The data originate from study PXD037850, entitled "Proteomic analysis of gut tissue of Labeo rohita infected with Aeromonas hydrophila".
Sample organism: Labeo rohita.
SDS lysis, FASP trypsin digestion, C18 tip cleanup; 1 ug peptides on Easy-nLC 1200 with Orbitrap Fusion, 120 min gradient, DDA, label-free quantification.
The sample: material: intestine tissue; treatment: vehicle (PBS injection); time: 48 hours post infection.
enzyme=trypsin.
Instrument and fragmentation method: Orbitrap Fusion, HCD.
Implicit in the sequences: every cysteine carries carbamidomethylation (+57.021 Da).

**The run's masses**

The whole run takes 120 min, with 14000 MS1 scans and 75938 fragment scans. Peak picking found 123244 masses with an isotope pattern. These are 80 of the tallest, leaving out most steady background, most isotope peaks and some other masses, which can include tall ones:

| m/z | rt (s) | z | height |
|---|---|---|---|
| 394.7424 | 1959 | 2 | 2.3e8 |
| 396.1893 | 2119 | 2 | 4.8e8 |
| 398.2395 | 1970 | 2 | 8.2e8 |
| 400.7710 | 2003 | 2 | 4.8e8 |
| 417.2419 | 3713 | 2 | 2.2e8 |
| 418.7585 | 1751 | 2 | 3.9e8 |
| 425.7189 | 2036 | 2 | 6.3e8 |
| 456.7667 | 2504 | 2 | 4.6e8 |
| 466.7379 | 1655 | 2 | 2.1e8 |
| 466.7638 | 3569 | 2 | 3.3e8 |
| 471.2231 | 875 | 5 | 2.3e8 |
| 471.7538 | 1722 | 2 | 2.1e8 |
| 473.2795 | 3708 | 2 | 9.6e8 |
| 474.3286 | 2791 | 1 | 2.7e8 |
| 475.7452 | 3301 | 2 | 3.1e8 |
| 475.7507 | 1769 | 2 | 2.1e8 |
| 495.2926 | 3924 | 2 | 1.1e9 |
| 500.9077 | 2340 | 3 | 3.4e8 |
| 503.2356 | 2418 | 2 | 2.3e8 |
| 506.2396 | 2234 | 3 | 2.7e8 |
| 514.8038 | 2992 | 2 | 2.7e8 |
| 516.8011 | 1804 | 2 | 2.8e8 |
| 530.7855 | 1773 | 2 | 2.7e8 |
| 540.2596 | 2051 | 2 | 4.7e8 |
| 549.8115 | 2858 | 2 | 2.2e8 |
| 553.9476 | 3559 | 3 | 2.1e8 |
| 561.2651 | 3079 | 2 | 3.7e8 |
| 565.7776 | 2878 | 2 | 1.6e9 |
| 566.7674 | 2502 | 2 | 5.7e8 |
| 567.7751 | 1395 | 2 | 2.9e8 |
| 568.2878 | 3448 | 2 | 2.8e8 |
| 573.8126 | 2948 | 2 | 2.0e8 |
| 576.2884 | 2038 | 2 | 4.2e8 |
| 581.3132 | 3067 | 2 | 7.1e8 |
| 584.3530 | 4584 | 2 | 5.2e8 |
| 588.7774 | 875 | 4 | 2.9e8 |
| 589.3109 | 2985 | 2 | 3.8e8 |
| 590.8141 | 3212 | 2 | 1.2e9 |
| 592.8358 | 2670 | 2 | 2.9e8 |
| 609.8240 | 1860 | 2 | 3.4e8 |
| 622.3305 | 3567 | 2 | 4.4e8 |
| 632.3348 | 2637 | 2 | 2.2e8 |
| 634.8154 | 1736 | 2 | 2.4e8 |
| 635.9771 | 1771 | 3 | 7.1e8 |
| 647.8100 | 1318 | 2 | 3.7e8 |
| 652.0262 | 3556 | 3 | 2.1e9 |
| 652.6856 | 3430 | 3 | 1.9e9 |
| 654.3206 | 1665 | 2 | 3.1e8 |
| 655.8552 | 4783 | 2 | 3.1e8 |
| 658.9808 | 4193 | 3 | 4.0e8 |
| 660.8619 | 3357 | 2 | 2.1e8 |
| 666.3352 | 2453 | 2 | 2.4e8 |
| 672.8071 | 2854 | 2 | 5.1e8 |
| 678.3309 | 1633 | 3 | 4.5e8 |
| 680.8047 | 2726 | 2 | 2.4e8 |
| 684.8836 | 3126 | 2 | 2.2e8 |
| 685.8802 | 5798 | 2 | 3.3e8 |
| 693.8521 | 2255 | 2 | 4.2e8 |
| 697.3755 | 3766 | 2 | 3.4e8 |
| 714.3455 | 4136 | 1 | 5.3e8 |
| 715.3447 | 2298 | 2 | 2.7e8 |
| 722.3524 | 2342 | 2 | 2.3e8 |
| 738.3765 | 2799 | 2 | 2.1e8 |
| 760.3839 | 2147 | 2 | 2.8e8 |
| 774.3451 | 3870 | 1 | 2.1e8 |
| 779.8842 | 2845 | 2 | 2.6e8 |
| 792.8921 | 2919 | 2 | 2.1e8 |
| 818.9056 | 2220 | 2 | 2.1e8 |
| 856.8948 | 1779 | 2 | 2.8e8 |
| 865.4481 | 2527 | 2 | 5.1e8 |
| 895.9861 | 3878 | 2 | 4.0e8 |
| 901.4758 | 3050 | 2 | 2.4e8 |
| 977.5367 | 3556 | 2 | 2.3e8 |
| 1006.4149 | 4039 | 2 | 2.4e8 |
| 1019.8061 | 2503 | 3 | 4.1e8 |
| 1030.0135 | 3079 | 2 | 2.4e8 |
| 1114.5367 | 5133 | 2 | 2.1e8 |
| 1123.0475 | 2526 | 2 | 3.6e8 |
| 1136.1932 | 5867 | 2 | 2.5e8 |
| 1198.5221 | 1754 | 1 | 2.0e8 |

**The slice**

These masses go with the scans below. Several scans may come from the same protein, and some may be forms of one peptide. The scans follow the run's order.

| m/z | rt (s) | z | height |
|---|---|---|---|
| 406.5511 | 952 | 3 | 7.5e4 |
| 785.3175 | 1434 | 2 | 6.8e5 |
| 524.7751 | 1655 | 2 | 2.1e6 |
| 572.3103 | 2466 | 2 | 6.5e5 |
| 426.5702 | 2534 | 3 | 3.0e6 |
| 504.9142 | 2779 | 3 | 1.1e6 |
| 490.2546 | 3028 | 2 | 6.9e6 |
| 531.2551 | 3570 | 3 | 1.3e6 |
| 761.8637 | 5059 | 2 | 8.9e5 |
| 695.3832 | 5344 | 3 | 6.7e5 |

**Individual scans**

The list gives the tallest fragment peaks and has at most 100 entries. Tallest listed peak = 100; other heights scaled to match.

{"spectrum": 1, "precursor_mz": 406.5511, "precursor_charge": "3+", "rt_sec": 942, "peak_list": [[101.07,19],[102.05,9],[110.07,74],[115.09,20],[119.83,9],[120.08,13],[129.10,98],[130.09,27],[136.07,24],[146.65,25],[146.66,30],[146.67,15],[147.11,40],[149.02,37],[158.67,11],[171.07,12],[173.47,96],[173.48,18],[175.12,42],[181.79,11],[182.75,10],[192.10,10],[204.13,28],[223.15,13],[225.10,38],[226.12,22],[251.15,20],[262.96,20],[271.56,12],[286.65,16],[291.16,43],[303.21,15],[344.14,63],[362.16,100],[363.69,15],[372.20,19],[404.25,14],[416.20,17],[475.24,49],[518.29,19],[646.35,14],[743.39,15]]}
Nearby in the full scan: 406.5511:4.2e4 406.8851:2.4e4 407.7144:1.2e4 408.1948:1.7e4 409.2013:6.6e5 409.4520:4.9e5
Labelled peaks:
mz,ion
147.11,y1 +K
204.13,y2 +G
291.16,y3 +S
404.25,y4 +L
518.29,y5 +N
646.35,y6 +Q
743.39,y7 +P
372.20,y7^2
225.10,b2 +SH
362.16,b3 +H
475.24,b4 +I
286.65,b5^2 +P
129.10,y1-18
130.09,y1-17
363.69,y7-17^2
344.14,b3-18
223.15,int. HI-28
226.12,int. PQ
251.15,int. HI
101.07,Q immonium
110.07,H immonium
Candidates, best first:
#1 SHHIPQNLSGK, probability 0.99
Protein: Dehydrogenase reductase SDR family member 4-like protein (H4Q32_001745, A0ABQ8MIU2)

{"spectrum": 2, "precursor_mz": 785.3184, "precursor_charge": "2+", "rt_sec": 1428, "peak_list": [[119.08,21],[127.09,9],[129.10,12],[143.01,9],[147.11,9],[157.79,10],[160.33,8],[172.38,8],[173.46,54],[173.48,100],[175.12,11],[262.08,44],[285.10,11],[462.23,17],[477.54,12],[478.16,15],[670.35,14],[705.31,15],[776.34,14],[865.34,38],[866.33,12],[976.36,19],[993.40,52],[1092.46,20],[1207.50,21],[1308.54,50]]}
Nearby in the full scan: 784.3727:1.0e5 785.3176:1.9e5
Labelled peaks:
mz,ion
175.12,y1 +R
462.23,y4 +GTE
705.31,y6 +NE
865.34,y7 +C
993.40,y8 +Q
1092.46,y9 +V
1207.50,y10 +D
1308.54,y11 +T
262.08,b2 +TC
478.16,b4 +TD
976.36,y8-17
Candidates, best first:
#1 TCTDVQCNEGTER, probability 0.99
Protein: Junctional adhesion molecule C (H4Q32_000740, A0ABQ8LLF7)

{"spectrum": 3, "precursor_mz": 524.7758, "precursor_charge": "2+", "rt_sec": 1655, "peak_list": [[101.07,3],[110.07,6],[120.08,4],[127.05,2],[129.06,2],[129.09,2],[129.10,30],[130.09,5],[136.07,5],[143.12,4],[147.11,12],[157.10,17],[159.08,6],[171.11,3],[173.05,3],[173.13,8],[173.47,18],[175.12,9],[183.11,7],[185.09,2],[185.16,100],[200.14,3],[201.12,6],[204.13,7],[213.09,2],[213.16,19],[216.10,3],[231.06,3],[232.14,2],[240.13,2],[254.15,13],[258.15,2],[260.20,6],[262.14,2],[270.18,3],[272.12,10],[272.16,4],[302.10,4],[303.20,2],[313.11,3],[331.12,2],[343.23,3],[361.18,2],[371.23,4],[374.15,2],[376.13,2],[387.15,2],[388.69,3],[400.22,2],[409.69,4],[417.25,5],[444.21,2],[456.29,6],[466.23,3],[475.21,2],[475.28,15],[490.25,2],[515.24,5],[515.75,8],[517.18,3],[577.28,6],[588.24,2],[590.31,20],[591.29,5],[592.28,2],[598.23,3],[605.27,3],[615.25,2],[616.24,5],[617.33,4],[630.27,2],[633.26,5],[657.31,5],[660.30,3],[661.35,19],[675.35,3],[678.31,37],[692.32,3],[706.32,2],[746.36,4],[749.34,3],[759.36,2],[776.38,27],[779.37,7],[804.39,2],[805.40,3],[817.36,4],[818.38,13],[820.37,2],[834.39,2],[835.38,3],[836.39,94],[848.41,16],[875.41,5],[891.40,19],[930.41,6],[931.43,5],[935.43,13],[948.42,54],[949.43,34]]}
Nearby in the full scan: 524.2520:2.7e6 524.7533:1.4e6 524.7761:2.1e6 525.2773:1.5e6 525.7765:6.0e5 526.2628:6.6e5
Labelled peaks:
mz,ion
147.11,y1 +K
204.13,y2 +G
303.20,y3 +V
417.25,y4 +N
577.28,y5 +C
779.37,y7 +TT
836.39,y8 +G
213.16,b2 +VI
270.18,b3 +G
371.23,b4 +T
129.10,y1-18
130.09,y1-17
400.22,y4-17
818.38,y8-18
409.69,y8-18^2
466.23,y9-18^2
185.16,a2
343.23,a4
254.15,int. IGT-18
272.16,int. IGT
374.15,int. CNV
376.13,int. TCN
Candidates, best first:
#1 VIGTTCNVGK, probability 0.99
Protein: Dehydrogenase reductase SDR family member 4-like protein (H4Q32_001745, A0ABQ8MIU2)

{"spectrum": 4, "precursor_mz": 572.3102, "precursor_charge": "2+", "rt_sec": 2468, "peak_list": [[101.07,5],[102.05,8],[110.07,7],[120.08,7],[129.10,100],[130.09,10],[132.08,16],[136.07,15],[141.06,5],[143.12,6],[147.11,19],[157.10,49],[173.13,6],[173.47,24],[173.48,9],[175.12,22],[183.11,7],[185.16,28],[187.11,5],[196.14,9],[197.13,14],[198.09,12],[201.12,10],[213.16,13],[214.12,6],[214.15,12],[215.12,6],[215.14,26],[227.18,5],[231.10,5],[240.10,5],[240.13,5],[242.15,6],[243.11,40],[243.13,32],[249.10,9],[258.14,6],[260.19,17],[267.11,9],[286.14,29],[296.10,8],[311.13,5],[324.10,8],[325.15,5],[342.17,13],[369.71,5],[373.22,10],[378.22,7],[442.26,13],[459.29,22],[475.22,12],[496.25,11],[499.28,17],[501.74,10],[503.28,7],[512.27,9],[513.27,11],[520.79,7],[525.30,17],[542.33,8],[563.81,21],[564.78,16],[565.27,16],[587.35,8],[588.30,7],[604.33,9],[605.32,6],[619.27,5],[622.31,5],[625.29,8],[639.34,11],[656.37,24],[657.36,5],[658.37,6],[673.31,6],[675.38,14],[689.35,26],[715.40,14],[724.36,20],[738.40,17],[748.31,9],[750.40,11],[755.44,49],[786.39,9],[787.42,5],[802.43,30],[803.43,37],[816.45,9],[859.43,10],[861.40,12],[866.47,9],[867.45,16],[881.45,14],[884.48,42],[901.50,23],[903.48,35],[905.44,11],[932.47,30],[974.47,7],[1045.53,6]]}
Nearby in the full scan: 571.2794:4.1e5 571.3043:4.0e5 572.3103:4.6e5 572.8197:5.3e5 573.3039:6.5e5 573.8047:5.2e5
Labelled peaks:
mz,ion
147.11,y1 +K
689.35,y6
802.43,y7 +L
901.50,y8 +V
243.11,b2 +QN
342.17,b3 +V
129.10,y1-18
130.09,y1-17
884.48,y8-17
325.15,b3-17
101.07,a1
Candidates, best first:
#1 QNVLRSSPDK, probability 0.55
Protein: Protein THEM6 (H4Q32_004549, A0ABQ8MYX8), if the peptide is right

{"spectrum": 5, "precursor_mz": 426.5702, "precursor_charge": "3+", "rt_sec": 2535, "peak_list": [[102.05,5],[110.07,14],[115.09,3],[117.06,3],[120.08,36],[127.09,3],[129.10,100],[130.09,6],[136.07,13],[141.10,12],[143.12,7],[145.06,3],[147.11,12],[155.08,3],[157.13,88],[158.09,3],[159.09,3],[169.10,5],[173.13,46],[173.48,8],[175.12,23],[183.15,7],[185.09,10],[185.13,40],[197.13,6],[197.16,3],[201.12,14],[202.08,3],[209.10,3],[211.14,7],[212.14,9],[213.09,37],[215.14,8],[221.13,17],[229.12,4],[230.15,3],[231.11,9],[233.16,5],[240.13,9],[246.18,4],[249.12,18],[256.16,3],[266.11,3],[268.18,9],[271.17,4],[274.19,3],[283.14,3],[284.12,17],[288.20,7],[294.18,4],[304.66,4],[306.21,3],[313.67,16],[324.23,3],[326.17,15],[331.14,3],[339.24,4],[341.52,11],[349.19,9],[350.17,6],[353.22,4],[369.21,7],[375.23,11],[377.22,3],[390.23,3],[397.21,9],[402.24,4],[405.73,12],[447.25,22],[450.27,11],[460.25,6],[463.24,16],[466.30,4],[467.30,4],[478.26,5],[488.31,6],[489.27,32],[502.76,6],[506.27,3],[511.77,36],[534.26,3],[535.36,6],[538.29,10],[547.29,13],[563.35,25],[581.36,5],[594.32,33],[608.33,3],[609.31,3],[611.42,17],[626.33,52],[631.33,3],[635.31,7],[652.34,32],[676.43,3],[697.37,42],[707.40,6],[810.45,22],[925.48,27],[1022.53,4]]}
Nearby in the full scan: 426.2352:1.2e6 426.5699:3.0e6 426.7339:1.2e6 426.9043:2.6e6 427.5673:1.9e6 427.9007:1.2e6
Labelled peaks:
mz,ion
175.12,y1 +R
288.20,y2 +I
402.24,y3 +N
489.27,y4 +S
626.33,y5 +H
313.67,y5^2
697.37,y6 +A
349.19,y6^2
810.45,y7 +L
405.73,y7^2
925.48,y8 +D
463.24,y8^2
1022.53,y9 +P
511.77,y9^2
341.52,y9^3
547.29,y10^2 +A
185.13,b2 +AL
256.16,b3 +A
353.22,b4 +P
158.09,y1-17
271.17,y2-17
608.33,y5-18
609.31,y5-17
304.66,y5-18^2
502.76,y9-18^2
157.13,a2
284.12,int. APD
326.17,int. PDL
397.21,int. LAPD
534.26,int. PDLAH
110.07,H immonium
Candidates, best first:
#1 ALAPDLAHSNIR, probability 0.99
Protein: Dehydrogenase reductase SDR family member 4-like protein (H4Q32_001745, A0ABQ8MIU2)

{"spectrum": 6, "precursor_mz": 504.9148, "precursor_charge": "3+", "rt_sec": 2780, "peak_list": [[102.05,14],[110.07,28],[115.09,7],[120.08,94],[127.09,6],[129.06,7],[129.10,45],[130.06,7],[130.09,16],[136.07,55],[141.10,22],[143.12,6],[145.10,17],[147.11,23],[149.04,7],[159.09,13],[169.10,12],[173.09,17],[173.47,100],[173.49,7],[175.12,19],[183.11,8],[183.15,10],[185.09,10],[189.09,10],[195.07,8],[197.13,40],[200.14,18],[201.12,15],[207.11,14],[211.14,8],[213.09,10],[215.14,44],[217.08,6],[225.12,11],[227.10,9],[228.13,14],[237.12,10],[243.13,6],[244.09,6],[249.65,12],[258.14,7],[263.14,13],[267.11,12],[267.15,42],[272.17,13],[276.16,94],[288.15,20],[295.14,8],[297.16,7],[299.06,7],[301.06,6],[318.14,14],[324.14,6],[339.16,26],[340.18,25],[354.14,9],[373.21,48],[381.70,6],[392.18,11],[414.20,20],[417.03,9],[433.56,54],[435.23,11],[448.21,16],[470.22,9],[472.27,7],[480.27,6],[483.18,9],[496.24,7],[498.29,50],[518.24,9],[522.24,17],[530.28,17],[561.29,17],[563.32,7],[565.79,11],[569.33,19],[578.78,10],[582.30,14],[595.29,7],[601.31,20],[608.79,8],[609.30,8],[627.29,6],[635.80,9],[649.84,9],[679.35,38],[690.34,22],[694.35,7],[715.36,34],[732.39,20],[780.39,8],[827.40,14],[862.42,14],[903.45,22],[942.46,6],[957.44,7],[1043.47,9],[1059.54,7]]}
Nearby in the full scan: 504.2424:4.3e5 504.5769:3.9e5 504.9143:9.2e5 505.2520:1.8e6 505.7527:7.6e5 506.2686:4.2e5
Labelled peaks:
mz,ion
175.12,y1 +R
276.16,y2 +T
448.21,y4 +GD
561.29,y5 +L
690.34,y6 +E
827.40,y7 +H
414.20,y7^2
1043.47,y9 +SE
522.24,y9^2
578.78,y10^2 +L
635.80,y11^2 +N
243.13,b2 +EL
627.29,y11-17^2
225.12,b2-18
339.16,b3-18
102.05,a1
215.14,a2
354.14,int. SEH
483.18,int. SEHE
110.07,H immonium
Candidates, best first:
#1 ELNLSEHELGDTR, probability 0.99
Protein: NLR family CARD domain-containing protein 3 (H4Q32_027651, A0ABQ8L7H8)

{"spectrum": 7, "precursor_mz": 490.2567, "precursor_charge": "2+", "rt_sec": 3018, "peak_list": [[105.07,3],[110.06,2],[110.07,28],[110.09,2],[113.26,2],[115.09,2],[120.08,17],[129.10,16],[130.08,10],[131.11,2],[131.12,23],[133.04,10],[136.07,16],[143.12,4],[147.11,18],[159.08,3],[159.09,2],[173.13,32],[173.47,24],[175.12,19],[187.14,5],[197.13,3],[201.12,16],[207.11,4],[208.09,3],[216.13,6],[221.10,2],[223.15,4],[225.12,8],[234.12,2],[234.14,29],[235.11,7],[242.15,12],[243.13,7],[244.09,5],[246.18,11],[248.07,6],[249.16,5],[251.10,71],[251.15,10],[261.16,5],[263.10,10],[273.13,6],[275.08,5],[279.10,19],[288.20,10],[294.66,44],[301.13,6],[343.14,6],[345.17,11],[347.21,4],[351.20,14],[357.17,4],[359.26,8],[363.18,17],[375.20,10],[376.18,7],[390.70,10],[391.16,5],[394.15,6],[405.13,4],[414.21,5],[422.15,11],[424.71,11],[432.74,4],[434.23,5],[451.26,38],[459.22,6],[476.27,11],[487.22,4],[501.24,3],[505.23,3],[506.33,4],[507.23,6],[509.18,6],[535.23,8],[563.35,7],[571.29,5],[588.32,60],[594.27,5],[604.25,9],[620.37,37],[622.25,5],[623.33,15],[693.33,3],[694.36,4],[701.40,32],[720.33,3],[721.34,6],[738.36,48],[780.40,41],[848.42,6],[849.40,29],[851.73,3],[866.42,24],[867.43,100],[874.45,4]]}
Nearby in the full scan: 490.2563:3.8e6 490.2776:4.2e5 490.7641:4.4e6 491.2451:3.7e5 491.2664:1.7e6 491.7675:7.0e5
Labelled peaks:
mz,ion
147.11,y1 +K
234.14,y2 +S
363.18,y3 +E
476.27,y4 +L
623.33,y5 +F
738.36,y6 +D
866.42,y7 +Q
242.15,b2 +IQ
357.17,b3 +D
129.10,y1-18
130.08,y1-17
216.13,y2-18
345.17,y3-18
721.34,y6-17
849.40,y7-17
424.71,y7-18^2
225.12,b2-17
376.18,int. DFL
391.16,int. QDF
505.23,int. DFLE
120.08,F immonium
Candidates, best first:
#1 IQDFLESK, probability 0.99
Protein: PRA1 family protein (H4Q32_016158, A0ABQ8LHA5)

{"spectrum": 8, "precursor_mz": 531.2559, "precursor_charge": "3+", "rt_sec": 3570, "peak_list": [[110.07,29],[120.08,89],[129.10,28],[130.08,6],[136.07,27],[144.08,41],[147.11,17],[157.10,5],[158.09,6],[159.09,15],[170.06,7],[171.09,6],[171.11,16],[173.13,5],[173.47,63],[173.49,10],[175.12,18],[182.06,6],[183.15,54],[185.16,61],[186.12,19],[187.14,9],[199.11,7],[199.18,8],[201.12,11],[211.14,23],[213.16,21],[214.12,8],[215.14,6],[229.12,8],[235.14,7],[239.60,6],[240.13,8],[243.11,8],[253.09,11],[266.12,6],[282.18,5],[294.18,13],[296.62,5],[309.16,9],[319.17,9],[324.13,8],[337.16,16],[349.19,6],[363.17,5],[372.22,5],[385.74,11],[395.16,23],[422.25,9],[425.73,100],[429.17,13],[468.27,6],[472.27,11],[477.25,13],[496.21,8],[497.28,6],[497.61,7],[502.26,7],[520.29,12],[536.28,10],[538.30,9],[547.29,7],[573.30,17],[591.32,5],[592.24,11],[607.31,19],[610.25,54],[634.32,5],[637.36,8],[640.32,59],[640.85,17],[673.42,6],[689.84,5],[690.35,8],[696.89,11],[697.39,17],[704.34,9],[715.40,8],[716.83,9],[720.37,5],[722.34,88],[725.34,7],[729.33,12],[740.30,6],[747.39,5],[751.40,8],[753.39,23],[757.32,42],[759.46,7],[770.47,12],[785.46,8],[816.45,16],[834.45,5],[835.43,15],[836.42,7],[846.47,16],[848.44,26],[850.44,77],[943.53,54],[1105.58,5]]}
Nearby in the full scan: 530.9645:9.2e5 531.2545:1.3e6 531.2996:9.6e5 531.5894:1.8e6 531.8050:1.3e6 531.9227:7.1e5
Labelled peaks:
mz,ion
147.11,y1 +K
294.18,y2 +F
240.13,y4^2 +NA
536.28,y5 +G
607.31,y6 +A
722.34,y7 +D
835.43,y8 +I
253.09,b2 +HD
324.13,b3 +A
395.16,b4 +A
496.21,b5 +T
610.25,b6 +N
757.32,b7 +F
129.10,y1-18
130.08,y1-17
704.34,y7-18
239.60,b5-18^2
592.24,b6-18
296.62,b6-18^2
740.30,b7-17
729.33,a7
243.11,int. AGN
363.17,int. TNF
110.07,H immonium
120.08,F immonium
Candidates, best first:
#1 HDAATNFIDAGNAFK, probability 0.99
Protein: Alpha-soluble NSF attachment protein (H4Q32_014266, A0ABQ8LTC5)
Likely co-fragmented peptide: HLSVTVNAPSGLIVGK (3+), giving b5 538.30, b6 637.36, y7 673.42, b7 751.40, y8 770.47

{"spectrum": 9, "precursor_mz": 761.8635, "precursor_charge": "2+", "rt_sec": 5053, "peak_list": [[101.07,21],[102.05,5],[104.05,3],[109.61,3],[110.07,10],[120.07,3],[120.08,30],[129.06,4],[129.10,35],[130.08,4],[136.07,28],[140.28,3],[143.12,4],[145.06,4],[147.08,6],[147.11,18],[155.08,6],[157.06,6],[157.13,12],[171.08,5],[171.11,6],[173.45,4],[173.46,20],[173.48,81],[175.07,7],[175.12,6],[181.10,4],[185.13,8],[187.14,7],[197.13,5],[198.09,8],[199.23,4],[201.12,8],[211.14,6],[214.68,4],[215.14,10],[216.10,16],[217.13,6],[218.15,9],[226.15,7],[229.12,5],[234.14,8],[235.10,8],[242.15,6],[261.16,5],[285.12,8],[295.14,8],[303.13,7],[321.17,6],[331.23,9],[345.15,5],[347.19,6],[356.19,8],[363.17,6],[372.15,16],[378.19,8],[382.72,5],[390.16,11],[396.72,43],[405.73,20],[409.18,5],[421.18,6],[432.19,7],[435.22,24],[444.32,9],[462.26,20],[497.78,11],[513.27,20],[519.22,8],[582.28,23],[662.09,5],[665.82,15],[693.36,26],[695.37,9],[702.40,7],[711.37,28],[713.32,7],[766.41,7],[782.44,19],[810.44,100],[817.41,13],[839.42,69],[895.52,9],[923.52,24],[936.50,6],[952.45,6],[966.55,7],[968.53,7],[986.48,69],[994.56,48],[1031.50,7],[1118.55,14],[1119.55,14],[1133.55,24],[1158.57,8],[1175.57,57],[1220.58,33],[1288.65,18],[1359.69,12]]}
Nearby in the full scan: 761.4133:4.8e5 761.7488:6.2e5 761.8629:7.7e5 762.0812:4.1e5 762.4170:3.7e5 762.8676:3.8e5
Labelled peaks:
mz,ion
147.11,y1 +K
234.14,y2 +S
321.17,y3 +S
378.19,y4 +G
435.22,y5 +G
582.28,y6 +F
695.37,y7 +L
839.42,y9 +GS
986.48,y10 +F
1133.55,y11 +F
1220.58,y12 +S
175.07,b2 +SS
303.13,b3 +Q
390.16,b4 +S
129.10,y1-18
130.08,y1-17
665.82,y13-18^2
157.06,b2-18
285.12,b3-18
372.15,b4-18
519.22,b5-18
147.08,a2
345.15,int. QSF-18
363.17,int. QSF
101.07,Q immonium
120.08,F immonium
Candidates, best first:
#1 SSQSFFGSLFGGSSK, probability 0.99
Protein: Alpha-soluble NSF attachment protein (H4Q32_014266, A0ABQ8LTC5)
Likely co-fragmented peptide: RAEGVPTVIAIGSDVDEEILAK (3+), giving y2 218.15, y3 331.23, y4 444.32, b5 513.27, b7 711.37, b8 810.44, b9 923.52, b10 994.56, y10 1118.55, y11 1175.57, y12 1288.65, y13 1359.69

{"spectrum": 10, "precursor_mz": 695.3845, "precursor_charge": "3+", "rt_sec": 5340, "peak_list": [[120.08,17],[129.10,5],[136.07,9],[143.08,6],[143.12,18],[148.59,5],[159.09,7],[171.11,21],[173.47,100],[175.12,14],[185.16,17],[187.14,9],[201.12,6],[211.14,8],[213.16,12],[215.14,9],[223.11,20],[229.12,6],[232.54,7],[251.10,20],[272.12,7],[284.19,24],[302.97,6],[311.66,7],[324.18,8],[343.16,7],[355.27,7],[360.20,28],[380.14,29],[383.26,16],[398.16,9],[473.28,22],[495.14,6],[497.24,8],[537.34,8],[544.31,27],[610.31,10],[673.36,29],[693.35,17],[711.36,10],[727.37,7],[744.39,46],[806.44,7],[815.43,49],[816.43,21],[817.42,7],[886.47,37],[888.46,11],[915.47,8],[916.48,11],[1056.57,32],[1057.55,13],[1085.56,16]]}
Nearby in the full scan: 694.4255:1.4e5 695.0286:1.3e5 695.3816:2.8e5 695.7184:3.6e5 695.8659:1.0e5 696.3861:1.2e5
Labelled peaks:
mz,ion
175.12,y1 +R
360.20,y3 +GQ
473.28,y4 +L
544.31,y5 +A
673.36,y6 +E
744.39,y7 +A
815.43,y8 +A
886.47,y9 +A
1056.57,y11 +GL
171.11,b2 +VA
284.19,b3 +I
383.26,b4 +V
915.47,b10
1085.56,b12 +IG
343.16,y3-17
727.37,y7-17
537.34,b6-18
143.12,a2
355.27,a4
143.08,int. AA
185.16,int. IV-28
201.12,int. VT
213.16,int. IV
272.12,int. AAE
Candidates, best first:
#1 VAIVTASTDGIGLAAAEALGQR, probability 0.99
Protein: Dehydrogenase reductase SDR family member 4-like protein (H4Q32_001745, A0ABQ8MIU2)

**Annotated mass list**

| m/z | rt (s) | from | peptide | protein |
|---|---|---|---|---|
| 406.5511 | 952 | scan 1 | SHHIPQNLSGK | Dehydrogenase reductase SDR family member 4-like protein (A0ABQ8MIU2) |
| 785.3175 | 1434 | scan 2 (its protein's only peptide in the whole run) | TCTDVQCNEGTER | Junctional adhesion molecule C (A0ABQ8LLF7) (rests on one peptide) |
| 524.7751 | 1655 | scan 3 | VIGTTCNVGK | Dehydrogenase reductase SDR family member 4-like protein (A0ABQ8MIU2) |
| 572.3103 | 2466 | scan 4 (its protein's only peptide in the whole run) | QNVLRSSPDK (uncertain) | Protein THEM6 (A0ABQ8MYX8), if the peptide is right (rests on one peptide) |
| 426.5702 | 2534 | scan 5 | ALAPDLAHSNIR | Dehydrogenase reductase SDR family member 4-like protein (A0ABQ8MIU2) |
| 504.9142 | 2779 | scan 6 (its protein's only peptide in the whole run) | ELNLSEHELGDTR | NLR family CARD domain-containing protein 3 (A0ABQ8L7H8) (rests on one peptide) |
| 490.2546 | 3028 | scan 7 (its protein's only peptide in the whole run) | IQDFLESK | PRA1 family protein (A0ABQ8LHA5) (rests on one peptide) |
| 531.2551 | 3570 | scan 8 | HDAATNFIDAGNAFK | Alpha-soluble NSF attachment protein (A0ABQ8LTC5) |
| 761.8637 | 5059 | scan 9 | SSQSFFGSLFGGSSK | Alpha-soluble NSF attachment protein (A0ABQ8LTC5) |
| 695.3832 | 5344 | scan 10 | VAIVTASTDGIGLAAAEALGQR | Dehydrogenase reductase SDR family member 4-like protein (A0ABQ8MIU2) |

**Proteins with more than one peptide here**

- Scans 1, 3, 5 and 10: 4 peptides of Dehydrogenase reductase SDR family member 4-like protein (H4Q32_001745, A0ABQ8MIU2). These scans cover residues 21-53, 81-90 and 193-204 of its 276 residues.
- Scans 8 and 9: 2 peptides of Alpha-soluble NSF attachment protein (H4Q32_014266, A0ABQ8LTC5). These scans cover residues 23-37 and 79-93 of its 375 residues.